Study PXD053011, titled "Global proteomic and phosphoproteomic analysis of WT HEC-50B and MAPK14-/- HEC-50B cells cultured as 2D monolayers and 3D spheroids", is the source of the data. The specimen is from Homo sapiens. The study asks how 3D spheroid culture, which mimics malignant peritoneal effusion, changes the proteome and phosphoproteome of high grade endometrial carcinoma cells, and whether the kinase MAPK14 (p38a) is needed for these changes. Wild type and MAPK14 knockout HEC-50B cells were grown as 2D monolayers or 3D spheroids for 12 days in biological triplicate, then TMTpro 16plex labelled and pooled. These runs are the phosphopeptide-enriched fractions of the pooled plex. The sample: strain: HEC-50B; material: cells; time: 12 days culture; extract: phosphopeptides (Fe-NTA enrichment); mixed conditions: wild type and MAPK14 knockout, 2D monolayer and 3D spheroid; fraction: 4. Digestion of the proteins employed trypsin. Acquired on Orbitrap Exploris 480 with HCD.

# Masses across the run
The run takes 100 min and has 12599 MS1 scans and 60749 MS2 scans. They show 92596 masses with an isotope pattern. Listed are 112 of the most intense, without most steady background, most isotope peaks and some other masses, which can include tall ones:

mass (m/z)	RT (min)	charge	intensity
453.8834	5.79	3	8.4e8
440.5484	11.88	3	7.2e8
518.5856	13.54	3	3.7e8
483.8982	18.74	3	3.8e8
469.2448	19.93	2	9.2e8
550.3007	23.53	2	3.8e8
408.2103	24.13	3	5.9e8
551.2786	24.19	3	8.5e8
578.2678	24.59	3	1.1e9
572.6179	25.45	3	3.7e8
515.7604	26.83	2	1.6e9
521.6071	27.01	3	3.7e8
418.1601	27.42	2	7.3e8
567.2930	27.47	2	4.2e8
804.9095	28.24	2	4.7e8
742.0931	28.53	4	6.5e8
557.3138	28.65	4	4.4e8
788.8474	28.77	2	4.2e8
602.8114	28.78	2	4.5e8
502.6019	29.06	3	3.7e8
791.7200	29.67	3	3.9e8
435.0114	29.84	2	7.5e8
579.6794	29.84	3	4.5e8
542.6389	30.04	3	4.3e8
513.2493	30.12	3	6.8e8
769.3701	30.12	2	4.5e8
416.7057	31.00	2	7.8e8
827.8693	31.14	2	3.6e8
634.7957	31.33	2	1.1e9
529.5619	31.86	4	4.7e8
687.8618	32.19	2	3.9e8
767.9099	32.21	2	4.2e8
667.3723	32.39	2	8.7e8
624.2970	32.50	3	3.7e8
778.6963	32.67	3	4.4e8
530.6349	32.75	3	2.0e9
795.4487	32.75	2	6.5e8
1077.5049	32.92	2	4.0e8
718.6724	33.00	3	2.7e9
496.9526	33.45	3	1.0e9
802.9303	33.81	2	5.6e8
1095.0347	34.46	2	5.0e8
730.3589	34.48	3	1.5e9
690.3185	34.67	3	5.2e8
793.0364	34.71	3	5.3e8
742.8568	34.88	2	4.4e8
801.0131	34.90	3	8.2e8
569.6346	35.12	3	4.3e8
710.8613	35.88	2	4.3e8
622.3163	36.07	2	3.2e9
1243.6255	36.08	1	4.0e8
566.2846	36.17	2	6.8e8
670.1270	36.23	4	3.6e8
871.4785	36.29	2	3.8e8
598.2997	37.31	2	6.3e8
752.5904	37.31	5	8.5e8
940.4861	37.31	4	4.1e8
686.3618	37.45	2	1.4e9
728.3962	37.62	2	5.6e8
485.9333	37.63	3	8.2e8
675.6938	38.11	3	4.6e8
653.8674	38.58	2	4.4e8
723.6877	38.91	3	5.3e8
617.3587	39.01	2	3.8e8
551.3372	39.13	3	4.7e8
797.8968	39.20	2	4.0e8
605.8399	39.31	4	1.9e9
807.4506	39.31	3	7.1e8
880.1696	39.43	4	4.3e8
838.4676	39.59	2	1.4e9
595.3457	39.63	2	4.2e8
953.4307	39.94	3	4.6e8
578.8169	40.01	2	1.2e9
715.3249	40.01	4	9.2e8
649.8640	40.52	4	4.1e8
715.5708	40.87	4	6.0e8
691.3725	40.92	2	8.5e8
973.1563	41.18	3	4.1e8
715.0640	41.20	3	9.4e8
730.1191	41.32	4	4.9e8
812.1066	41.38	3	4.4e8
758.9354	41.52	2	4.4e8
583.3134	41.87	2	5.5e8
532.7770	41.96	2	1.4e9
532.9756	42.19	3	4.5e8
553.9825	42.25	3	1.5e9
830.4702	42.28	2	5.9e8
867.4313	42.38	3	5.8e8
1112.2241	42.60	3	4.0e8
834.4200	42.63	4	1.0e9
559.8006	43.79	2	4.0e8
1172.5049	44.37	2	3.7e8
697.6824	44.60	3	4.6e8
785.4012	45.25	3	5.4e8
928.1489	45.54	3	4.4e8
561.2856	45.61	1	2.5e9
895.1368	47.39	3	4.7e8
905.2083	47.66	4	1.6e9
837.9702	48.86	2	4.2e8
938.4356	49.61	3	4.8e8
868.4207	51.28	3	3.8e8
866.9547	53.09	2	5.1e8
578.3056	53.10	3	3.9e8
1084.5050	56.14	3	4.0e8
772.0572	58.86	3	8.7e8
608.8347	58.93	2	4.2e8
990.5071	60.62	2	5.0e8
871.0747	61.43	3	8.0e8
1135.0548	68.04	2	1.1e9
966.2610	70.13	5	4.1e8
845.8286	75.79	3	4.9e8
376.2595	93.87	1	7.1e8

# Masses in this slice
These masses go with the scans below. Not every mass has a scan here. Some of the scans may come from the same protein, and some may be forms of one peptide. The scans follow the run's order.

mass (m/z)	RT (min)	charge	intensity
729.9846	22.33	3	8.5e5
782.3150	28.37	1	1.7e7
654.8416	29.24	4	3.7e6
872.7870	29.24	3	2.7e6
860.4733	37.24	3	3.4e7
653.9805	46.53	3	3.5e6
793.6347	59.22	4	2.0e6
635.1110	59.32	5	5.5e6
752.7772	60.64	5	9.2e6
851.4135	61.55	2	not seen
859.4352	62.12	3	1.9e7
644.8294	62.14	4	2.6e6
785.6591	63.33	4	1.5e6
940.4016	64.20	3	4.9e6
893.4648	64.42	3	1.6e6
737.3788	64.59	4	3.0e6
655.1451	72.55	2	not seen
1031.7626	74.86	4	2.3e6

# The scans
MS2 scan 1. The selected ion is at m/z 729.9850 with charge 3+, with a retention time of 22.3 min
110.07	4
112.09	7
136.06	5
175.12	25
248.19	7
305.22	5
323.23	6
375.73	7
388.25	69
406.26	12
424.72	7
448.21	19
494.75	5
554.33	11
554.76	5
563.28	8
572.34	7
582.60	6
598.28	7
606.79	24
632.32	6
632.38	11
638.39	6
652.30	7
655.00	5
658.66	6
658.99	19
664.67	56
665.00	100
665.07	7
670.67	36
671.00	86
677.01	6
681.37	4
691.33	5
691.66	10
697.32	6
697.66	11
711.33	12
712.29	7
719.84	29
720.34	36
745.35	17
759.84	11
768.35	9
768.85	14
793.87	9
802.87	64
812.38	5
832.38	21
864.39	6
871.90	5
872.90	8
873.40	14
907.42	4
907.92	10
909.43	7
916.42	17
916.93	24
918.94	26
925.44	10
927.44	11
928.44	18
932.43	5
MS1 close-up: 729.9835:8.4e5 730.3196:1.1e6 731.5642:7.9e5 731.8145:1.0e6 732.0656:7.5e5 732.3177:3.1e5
Peak labels:
110.07  immonium H
112.09  immonium R-17
175.12  y1
305.22  cleaved tag
448.21  y4
494.75  y9^2
554.76  y10-17^2
563.28  y10^2
598.28  y11-17^2
606.79  y11^2
652.30  b3-98
697.32  precursor-98^3
697.66  precursor-98^3 iso1
711.33  y13-17^2
719.84  y13^2
720.34  y13^2 iso1
745.35  y7
802.87  y15-98^2
832.38  y8
Rank 1: (+304.21)-T(+79.97)PS(+79.97)PESHRSPAEGSER (0.98)
From: Microtubule-associated protein 1S (MAP1S, Q66K74)

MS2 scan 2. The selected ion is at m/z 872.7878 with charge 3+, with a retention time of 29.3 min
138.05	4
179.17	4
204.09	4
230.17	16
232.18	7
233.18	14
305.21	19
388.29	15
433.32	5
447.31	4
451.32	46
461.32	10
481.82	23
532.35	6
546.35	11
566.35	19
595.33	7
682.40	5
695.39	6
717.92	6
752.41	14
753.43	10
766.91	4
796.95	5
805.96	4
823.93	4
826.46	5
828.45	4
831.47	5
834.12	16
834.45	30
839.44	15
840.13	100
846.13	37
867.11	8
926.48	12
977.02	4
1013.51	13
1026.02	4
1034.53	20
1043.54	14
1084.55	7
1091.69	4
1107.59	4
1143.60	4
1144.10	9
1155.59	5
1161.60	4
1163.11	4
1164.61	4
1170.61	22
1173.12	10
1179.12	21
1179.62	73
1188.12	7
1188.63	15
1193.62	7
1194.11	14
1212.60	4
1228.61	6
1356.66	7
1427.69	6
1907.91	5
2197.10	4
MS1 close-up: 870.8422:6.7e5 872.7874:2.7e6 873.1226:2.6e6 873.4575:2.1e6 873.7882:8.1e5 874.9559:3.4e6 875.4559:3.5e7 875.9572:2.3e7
Peak labels:
305.21  cleaved tag
447.31  b2^2
451.32  y1
461.32  b1
481.82  b3-98^2
546.35  b4-98^2
566.35  y2
595.33  b4^2
682.40  b8-98^2
695.39  y3
717.92  b9-98^2
752.41  y4
753.43  b10-98^2
766.91  b9^2
796.95  b11-98^2
839.44  y5
840.13  precursor-98^3
867.11  precursor-17^3
926.48  y6
977.02  b15-98^2
1013.51  y7
1026.02  b15^2
1034.53  b16-98^2
1084.55  y8
1091.69  b4-98
1155.59  y9
1212.60  y10
1356.66  y12
1427.69  y13
Rank 1: (+304.21)-RK(+304.21)S(+79.97)EAGSGAASSSGEDK(+304.21) (0.99)
From: M-phase inducer phosphatase 2 (CDC25B, P30305)

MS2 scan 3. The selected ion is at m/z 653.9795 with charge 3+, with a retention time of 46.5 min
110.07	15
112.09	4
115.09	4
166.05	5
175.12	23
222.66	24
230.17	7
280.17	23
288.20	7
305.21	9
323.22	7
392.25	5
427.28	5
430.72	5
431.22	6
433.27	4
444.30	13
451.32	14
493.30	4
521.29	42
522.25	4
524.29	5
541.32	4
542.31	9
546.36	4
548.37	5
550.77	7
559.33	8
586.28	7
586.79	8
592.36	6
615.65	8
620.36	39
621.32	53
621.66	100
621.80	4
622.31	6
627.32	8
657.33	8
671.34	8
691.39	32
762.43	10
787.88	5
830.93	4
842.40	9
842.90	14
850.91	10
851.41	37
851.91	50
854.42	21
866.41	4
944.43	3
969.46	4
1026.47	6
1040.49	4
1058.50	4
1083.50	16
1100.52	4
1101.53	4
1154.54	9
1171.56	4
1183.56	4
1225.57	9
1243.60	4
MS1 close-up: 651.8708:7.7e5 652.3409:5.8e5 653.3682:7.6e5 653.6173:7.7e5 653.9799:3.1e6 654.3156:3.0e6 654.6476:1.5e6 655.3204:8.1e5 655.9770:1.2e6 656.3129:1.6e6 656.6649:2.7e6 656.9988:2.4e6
Peak labels:
112.09  immonium R-17
175.12  y1
222.66  y3^2
280.17  y4^2
288.20  y2
305.21  cleaved tag
392.25  b1
427.28  y3-17
430.72  y6^2
431.22  y6^2 iso1
444.30  y3
493.30  a2
521.29  b2
522.25  y9-98^2
541.32  y4-18
542.31  y4-17
550.77  y10-98^2
559.33  y4
586.28  y11-98^2
586.79  y11-98^2 iso1
592.36  a3
620.36  b3
621.32  precursor-98^3
621.66  precursor-98^3 iso1
621.80  y12-98^2
657.33  y5-17
671.34  y13-98^2
691.39  b4
762.43  b5
787.88  b13-98^2
1100.52  y10-98
1101.53  y10-98 iso1
1171.56  y11-98
Rank 1: (+304.21)-SEVAAGGGS(+79.97)WDDRLR (0.99)
From: Microtubule-associated protein 1S (MAP1S, Q66K74)

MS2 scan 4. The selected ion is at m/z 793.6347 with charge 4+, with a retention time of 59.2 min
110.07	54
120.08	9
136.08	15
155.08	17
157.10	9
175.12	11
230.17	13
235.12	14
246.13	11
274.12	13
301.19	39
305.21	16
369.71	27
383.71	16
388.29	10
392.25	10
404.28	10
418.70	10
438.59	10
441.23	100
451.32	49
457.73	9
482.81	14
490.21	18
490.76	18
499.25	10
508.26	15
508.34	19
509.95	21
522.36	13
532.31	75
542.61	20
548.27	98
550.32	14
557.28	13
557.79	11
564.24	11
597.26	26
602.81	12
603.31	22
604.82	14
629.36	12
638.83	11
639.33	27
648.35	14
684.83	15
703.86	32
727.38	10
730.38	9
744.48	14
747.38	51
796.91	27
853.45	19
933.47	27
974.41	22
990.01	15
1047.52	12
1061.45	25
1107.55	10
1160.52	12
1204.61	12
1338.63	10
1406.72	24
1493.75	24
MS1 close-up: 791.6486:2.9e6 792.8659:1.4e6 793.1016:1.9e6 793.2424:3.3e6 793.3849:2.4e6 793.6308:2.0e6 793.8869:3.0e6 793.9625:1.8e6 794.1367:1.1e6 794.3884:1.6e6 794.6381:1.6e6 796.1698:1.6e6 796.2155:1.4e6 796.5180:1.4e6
Peak labels:
110.07  immonium H
120.08  immonium F
235.12  int(PH)
246.13  int(LC(+57.02)-28)
274.12  int(LC(+57.02))
305.21  cleaved tag
383.71  b5-98^2
392.25  b1
441.23  b6-98^2
451.32  y1
490.21  b6^2
490.76  b7-98^2
532.31  b3-98
548.27  b8-98^2
564.24  int(PHDVD)
597.26  b8^2
604.82  b9-98^2
629.36  b4-98
684.83  b10-98^2
703.86  y8^2
744.48  y3
747.38  y9^2
796.91  y10^2
853.45  y11^2
933.47  y12^2
990.01  y13^2
1047.52  y14^2
1406.72  y8
1493.75  y9
Rank 1: (+304.21)-SAS(+79.97)PHDVDLC(+57.02)LVSPC(+57.02)EFEHRK(+304.21) (0.95)
From: Microtubule-associated protein 1S (MAP1S, Q66K74)

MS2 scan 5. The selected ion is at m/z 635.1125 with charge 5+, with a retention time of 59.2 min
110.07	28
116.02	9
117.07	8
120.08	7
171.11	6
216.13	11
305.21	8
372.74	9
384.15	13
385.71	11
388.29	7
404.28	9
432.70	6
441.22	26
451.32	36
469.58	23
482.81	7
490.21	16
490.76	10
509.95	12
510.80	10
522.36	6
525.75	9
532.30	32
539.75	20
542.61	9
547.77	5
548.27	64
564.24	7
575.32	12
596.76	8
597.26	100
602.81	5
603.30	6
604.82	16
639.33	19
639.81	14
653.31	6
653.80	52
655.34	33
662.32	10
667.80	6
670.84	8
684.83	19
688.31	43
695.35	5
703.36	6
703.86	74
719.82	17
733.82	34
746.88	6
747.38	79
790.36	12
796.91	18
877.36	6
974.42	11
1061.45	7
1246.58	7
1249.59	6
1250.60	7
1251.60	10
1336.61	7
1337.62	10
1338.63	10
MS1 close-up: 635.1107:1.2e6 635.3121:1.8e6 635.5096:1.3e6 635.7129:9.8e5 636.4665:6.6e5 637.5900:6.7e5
Same neutral mass as scan 4, in a different charge state and at about the same time. Recurring here: scan 4's b6^2, b8^2, y1, y8^2, y9^2 and y10^2.
Peak labels:
110.07  immonium H
120.08  immonium F
305.21  cleaved tag
372.74  y3^2
432.70  b5^2
441.22  b6-98^2
451.32  y1
469.58  y8^3
490.21  b6^2
490.76  b7-98^2
510.80  y5^2
532.30  b3-98
539.75  b7^2
548.27  b8-98^2
564.24  int(PHDVD)
575.32  y6^2
597.26  b8^2
604.82  b9-98^2
653.80  b9^2
655.34  y7^2
684.83  b10-98^2
695.35  y8-17^2
703.86  y8^2
733.82  b10^2
747.38  y9^2
790.36  b11^2
796.91  y10^2
Rank 1: (+304.21)-SAS(+79.97)PHDVDLC(+57.02)LVSPC(+57.02)EFEHRK(+304.21) (0.60); else (+304.21)-S(+79.97)ASPHDVDLC(+57.02)LVSPC(+57.02)EFEHRK(+304.21) (0.35)
The peaks do not settle the modification site.
From: Microtubule-associated protein 1S (MAP1S, Q66K74)

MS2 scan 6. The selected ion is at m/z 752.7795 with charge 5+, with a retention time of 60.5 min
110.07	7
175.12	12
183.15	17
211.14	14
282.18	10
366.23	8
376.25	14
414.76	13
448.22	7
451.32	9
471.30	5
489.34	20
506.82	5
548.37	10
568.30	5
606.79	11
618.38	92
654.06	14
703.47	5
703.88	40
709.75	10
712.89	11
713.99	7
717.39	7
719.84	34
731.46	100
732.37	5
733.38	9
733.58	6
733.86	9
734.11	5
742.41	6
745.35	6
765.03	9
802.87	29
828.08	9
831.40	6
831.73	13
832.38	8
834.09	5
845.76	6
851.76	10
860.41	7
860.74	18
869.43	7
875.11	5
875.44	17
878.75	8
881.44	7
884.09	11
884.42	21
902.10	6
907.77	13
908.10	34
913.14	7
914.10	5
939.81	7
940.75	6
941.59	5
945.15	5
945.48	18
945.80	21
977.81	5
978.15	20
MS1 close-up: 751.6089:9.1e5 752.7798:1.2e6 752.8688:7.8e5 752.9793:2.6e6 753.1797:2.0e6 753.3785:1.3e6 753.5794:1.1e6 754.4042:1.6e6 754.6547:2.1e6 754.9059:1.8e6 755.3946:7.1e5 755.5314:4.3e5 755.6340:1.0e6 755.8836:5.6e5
Peak labels:
110.07  immonium H
175.12  y1
282.18  int(PLA)
376.25  b1
448.22  y4
489.34  b2
606.79  y11^2
618.38  b3
703.47  a4
719.84  y13^2
731.46  b4
745.35  y7
802.87  y15-98^2
832.38  y8
Rank 1: (+304.21)-ALELPLAASSIPRPRT(+79.97)PS(+79.97)PESHRSPAEGSER (0.50); else (+304.21)-ALELPLAAS(+79.97)SIPRPRTPS(+79.97)PESHRSPAEGSER (0.20); else (+304.21)-ALELPLAASS(+79.97)IPRPRTPS(+79.97)PESHRSPAEGSER (0.15); else another sequence or form (0.15)
The peaks do not settle the modification site.
From: Microtubule-associated protein 1S (MAP1S, Q66K74)

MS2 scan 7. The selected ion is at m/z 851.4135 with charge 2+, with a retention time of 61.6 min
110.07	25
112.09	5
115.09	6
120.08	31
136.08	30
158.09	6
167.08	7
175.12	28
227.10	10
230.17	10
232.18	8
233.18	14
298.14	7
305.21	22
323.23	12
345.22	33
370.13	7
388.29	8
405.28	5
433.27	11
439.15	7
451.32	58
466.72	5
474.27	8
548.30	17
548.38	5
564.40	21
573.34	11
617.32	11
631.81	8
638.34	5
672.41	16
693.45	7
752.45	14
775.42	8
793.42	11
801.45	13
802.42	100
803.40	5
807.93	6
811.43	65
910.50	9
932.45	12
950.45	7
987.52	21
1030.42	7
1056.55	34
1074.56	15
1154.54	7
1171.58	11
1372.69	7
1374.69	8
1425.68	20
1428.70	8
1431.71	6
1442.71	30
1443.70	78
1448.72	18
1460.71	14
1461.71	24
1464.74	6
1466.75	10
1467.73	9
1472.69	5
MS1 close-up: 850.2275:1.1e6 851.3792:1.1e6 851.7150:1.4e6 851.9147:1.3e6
Peak labels:
112.09  immonium R-17
158.09  y1-17
175.12  y1
305.21  cleaved tag
345.22  y3
405.28  a1
433.27  b1
474.27  y4
548.30  b2
573.34  y5
617.32  b3-98
672.41  y6
801.45  y7
802.42  precursor-98^2
803.40  b4-98
932.45  b5-98
987.52  y8
1030.42  b5
1056.55  y9-98
1171.58  y10-98
Rank 1: (+304.21)-QDS(+79.97)WEVVEGLR (0.99)
From: Oxysterol-binding protein-related protein 3 (OSBPL3, Q9H4L5)

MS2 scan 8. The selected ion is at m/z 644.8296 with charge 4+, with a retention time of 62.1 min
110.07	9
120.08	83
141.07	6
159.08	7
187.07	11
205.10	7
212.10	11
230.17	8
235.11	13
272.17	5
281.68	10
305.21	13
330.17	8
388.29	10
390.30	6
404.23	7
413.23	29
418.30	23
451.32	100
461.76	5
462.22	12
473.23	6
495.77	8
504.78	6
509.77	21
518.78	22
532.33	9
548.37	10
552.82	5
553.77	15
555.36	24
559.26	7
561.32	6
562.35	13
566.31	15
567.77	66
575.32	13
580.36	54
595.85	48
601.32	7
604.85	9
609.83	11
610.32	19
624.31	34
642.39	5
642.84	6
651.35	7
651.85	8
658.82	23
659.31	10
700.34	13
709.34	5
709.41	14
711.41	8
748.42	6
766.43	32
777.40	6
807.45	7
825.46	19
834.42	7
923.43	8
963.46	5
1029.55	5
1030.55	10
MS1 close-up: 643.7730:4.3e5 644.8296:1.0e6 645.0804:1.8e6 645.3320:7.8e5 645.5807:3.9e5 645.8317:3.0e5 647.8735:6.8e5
Peak labels:
110.07  immonium H
120.08  immonium F
159.08  int(GE-28)
187.07  int(GE)
205.10  int(FG)
212.10  int(NP)
281.68  y2-18^2
305.21  cleaved tag
330.17  int(TLD)
390.30  a1
413.23  b5-98^2
418.30  b1
451.32  y1
461.76  b6-98^2
462.22  b5^2
518.78  b7-98^2
555.36  b2
559.26  b7-17^2
562.35  y2-18
567.77  b7^2
575.32  b8-98^2
580.36  y2
624.31  b8^2
642.39  b3
658.82  b9-18^2
659.31  b9-17^2
709.34  b10-18^2
709.41  y3
711.41  b4-98
748.42  y4-18
766.43  y4
825.46  b5-98
923.43  b5
Rank 1: (+304.21)-LHSS(+79.97)NPNLSTLDFGEEK(+304.21) (0.85); else (+304.21)-LHS(+79.97)SNPNLSTLDFGEEK(+304.21) (0.15)
The peaks do not settle the modification site.
From: Oxysterol-binding protein-related protein 3 (OSBPL3, Q9H4L5)

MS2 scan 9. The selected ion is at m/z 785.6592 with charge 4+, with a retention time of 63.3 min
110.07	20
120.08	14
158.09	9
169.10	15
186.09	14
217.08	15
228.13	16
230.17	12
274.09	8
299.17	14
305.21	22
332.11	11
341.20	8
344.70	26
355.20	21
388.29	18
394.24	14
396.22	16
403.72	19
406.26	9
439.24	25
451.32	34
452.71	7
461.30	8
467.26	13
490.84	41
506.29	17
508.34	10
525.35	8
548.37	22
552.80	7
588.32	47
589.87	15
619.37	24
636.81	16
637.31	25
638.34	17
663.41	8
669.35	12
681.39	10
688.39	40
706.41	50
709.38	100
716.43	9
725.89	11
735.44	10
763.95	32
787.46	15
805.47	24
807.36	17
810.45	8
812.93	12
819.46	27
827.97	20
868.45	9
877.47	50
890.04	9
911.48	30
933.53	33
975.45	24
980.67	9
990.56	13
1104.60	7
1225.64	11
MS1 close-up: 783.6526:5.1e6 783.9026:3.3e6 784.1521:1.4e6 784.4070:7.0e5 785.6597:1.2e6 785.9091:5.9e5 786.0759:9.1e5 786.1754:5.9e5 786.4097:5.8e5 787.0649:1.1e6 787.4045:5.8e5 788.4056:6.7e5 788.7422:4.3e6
Peak labels:
120.08  immonium F
299.17  int(AIN)
305.21  cleaved tag
396.22  int(PAIN)
406.26  b1
451.32  y1
467.26  int(PAINA)
490.84  y3^2
525.35  y4-98^2
589.87  y5-98^2
638.34  b3-98
663.41  y6-98^2
709.38  b4-98
735.44  y8-98^2
763.95  y9-98^2
807.36  b4
812.93  y9^2
827.97  y10-98^2
868.45  y10-17^2
877.47  b6-98
975.45  b6
980.67  y3
990.56  b7-98
1104.60  b8-98
Rank 1: (+304.21)-TYS(+79.97)APAINAIQGGSFES(+79.97)PK(+304.21)K(+304.21) isolated at M+1 (0.98)
From: Oxysterol-binding protein-related protein 3 (OSBPL3, Q9H4L5)

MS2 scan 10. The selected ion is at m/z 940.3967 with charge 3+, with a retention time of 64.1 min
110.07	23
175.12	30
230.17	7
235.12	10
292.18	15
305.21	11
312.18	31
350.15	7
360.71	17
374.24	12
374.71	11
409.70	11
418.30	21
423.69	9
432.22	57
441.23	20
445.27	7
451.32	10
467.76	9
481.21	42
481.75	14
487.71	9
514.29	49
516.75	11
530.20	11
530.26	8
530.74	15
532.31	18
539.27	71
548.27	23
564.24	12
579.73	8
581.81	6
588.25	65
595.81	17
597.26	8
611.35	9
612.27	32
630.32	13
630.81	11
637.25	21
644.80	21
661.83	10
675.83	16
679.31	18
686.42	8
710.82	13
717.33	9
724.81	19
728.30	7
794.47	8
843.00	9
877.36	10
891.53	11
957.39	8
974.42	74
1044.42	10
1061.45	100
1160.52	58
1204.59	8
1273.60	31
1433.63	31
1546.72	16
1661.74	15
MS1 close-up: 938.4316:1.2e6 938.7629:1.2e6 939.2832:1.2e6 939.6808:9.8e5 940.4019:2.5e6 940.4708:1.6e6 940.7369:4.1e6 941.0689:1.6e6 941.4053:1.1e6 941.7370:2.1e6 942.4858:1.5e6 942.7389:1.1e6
Peak labels:
110.07  immonium H
175.12  y1
235.12  int(PH)
305.21  cleaved tag
312.18  y2
350.15  int(PHD)
423.69  b5-98^2
441.23  y3
445.27  b2-98
481.21  b6-98^2
487.71  y7^2
530.20  b6^2
530.74  b7-98^2
564.24  int(PHDVD)
579.73  b7^2
588.25  b8-98^2
612.27  b3-98
637.25  b8^2
644.80  b9-98^2
717.33  y5
724.81  b10-98^2
877.36  y6
957.39  y7-17
974.42  y7
1044.42  y8-17
1061.45  y8
1160.52  y9
1273.60  y10
1433.63  y11
1546.72  y12
1661.74  y13
Rank 1: (+304.21)-S(+79.97)AS(+79.97)PHDVDLC(+57.02)LVSPC(+57.02)EFEHR (0.90)
From: Microtubule-associated protein 1S (MAP1S, Q66K74)

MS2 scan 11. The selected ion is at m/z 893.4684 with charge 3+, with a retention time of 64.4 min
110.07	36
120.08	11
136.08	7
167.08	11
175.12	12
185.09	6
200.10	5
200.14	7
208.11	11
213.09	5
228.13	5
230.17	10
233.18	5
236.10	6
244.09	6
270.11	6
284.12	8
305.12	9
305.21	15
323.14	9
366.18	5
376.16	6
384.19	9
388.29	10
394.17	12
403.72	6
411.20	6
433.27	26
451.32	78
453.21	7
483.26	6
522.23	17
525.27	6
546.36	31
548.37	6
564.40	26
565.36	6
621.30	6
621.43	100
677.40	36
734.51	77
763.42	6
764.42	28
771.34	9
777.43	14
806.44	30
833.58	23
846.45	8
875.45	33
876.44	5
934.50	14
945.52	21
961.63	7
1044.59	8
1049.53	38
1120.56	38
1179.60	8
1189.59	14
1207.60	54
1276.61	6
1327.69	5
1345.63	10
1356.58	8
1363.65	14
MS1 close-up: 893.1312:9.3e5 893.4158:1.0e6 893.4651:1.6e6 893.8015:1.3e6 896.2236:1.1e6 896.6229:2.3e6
Peak labels:
167.08  int(PS-18)
185.09  int(PS)
200.10  int(AQ)
200.14  int(QV-28)
228.13  int(QV)
244.09  int(QD)
305.21  cleaved tag
384.19  int(PSAQ)
433.27  b1
451.32  y1
483.26  int(PSAQV)
546.36  b2
564.40  y2
621.43  y3
677.40  b3
734.51  y4
806.44  b4
833.58  y5
934.50  b5
961.63  y6
1049.53  b6
1120.56  b7
1179.60  a8
1189.59  b8-18
1207.60  b8
1276.61  b9-18
1363.65  b10-98
Rank 1: (+304.21)-QLMEQDASSS(+79.97)PSAQVIGLK(+304.21) isolated at M+1 (0.70); else (+304.21)-QLMEQDASSSPS(+79.97)AQVIGLK(+304.21) isolated at M+1 (0.10); else (+304.21)-QLMEQDASS(+79.97)SPSAQVIGLK(+304.21) isolated at M+1 (0.10)
The peaks do not settle the modification site.
From: Oxysterol-binding protein-related protein 3 (OSBPL3, Q9H4L5)

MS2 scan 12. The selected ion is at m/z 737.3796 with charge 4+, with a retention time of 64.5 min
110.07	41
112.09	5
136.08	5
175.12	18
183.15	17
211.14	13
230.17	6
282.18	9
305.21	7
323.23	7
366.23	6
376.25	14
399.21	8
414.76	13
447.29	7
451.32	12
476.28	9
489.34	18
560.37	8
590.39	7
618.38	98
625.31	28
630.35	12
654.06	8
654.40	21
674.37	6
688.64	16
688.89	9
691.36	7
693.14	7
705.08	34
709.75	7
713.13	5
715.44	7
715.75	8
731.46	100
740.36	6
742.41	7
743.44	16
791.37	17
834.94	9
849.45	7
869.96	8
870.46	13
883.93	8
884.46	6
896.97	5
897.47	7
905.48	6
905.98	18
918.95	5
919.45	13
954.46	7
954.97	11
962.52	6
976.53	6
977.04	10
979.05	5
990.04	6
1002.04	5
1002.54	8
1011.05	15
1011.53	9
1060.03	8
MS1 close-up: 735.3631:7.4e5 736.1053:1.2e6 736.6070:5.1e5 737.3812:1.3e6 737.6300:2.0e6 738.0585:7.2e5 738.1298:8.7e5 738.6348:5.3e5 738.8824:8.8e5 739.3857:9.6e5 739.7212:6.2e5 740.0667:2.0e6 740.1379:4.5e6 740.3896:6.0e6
Peak labels:
110.07  immonium H
112.09  immonium R-17
175.12  y1
183.15  int(LP-28)
211.14  int(LP)
282.18  int(PLA)
305.21  cleaved tag
376.25  b1
399.21  y3
489.34  b2
590.39  a3
618.38  b3
625.31  y5
731.46  b4
791.37  y7-98
918.95  y16-98^2
954.46  y17-98^2
954.97  y17-98^2 iso1
Rank 1: (+304.21)-ALELPLAASSIPRPRT(+79.97)PS(+79.97)PESHR (0.40); else (+304.21)-ALELPLAAS(+79.97)SIPRPRTPS(+79.97)PESHR (0.25); else (+304.21)-ALELPLAASS(+79.97)IPRPRTPS(+79.97)PESHR (0.20); else another sequence or form (0.15)
The peaks do not settle the modification site.
From: Microtubule-associated protein 1S (MAP1S, Q66K74)

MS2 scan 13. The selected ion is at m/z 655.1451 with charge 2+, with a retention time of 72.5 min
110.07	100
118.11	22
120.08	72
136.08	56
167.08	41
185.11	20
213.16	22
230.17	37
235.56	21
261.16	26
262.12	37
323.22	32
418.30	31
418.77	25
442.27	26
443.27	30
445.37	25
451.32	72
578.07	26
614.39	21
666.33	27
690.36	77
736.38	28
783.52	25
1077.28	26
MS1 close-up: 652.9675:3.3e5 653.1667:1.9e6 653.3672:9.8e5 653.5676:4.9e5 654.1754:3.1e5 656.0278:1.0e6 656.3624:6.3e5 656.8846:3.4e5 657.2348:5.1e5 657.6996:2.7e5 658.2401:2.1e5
Peak labels: none made
Rank 1: not identified

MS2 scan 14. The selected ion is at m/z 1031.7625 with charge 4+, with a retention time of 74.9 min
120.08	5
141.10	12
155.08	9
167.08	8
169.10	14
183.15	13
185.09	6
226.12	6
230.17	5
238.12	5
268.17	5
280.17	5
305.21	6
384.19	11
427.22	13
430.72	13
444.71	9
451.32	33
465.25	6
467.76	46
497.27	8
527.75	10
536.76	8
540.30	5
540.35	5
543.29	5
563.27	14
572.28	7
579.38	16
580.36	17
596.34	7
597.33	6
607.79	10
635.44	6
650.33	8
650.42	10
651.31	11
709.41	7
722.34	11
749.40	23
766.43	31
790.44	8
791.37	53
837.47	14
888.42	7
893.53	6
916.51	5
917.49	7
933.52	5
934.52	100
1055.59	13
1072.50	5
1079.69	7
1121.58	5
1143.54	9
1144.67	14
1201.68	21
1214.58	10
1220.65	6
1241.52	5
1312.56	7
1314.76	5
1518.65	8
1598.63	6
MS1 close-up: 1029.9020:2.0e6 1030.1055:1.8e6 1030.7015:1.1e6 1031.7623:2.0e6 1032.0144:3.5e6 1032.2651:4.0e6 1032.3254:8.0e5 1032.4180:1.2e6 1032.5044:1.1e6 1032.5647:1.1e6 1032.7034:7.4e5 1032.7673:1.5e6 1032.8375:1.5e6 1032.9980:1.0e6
Peak labels:
141.10  int(PA-28)
155.08  int(GP)
167.08  int(PS-18)
169.10  int(PA)
185.09  int(PS)
226.12  int(PAG)
268.17  int(LGP)
305.21  cleaved tag
384.19  int(PASQ)
427.22  int(PSLE)
451.32  y1
465.25  b1
467.76  y6^2
497.27  int(PASQL)
540.30  int(PSLEL)
580.36  y2
596.34  int(PASQLV)
597.33  int(PSLELG)
651.31  b3
709.41  y3
722.34  b4
749.40  y4-17
766.43  y4
791.37  b5-98
837.47  y5
888.42  b6-98
916.51  y6-18
917.49  y6-17
934.52  y6
1072.50  b8-98
1143.54  b9-98
1201.68  y9
1214.58  b10-98
1241.52  b9
1312.56  b10
1314.76  y10
1518.65  b13-98
1598.63  b13-18
Rank 1: (+304.21)-C(+57.02)GEAS(+79.97)PPSAAC(+57.02)GSPASQLVATPSLELGPIPAGEEK(+304.21) (0.99)
From: Microtubule-associated protein 1S (MAP1S, Q66K74)

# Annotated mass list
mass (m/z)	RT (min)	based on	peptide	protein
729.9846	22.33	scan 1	(+304.21)-T(+79.97)PS(+79.97)PESHRSPAEGSER	MAP1S
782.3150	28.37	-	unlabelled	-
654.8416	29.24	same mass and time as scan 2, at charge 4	(+304.21)-RK(+304.21)S(+79.97)EAGSGAASSSGEDK(+304.21)	CDC25B
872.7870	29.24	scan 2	(+304.21)-RK(+304.21)S(+79.97)EAGSGAASSSGEDK(+304.21)	CDC25B
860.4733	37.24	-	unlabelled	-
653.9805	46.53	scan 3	(+304.21)-SEVAAGGGS(+79.97)WDDRLR	MAP1S
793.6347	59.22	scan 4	(+304.21)-SAS(+79.97)PHDVDLC(+57.02)LVSPC(+57.02)EFEHRK(+304.21)	MAP1S
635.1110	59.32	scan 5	(+304.21)-SAS(+79.97)PHDVDLC(+57.02)LVSPC(+57.02)EFEHRK(+304.21) (site uncertain)	MAP1S
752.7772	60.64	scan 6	(+304.21)-ALELPLAASSIPRPRT(+79.97)PS(+79.97)PESHRSPAEGSER (site uncertain)	MAP1S
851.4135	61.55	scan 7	(+304.21)-QDS(+79.97)WEVVEGLR	OSBPL3
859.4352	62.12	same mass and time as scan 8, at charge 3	(+304.21)-LHSS(+79.97)NPNLSTLDFGEEK(+304.21) (site uncertain)	OSBPL3
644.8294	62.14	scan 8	(+304.21)-LHSS(+79.97)NPNLSTLDFGEEK(+304.21) (site uncertain)	OSBPL3
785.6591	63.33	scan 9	(+304.21)-TYS(+79.97)APAINAIQGGSFES(+79.97)PK(+304.21)K(+304.21) isolated at M+1	OSBPL3
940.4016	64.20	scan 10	(+304.21)-S(+79.97)AS(+79.97)PHDVDLC(+57.02)LVSPC(+57.02)EFEHR	MAP1S
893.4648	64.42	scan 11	(+304.21)-QLMEQDASSS(+79.97)PSAQVIGLK(+304.21) isolated at M+1 (site uncertain)	OSBPL3
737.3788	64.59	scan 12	(+304.21)-ALELPLAASSIPRPRT(+79.97)PS(+79.97)PESHR (site uncertain)	MAP1S
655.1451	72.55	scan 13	unlabelled	-
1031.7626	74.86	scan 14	(+304.21)-C(+57.02)GEAS(+79.97)PPSAAC(+57.02)GSPASQLVATPSLELGPIPAGEEK(+304.21)	MAP1S

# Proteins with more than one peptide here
- Scans 1, 3, 4, 5, 6, 10, 12 and 14: 7 peptides of Microtubule-associated protein 1S (MAP1S, Q66K74). These scans cover residues 313-327, 588-653 and 729-749 of its 1059 residues.
- Scans 7, 8, 9 and 11: 4 peptides of Oxysterol-binding protein-related protein 3 (OSBPL3, Q9H4L5). These scans cover residues 32-42, 249-268, 301-317 and 363-381 of its 887 residues.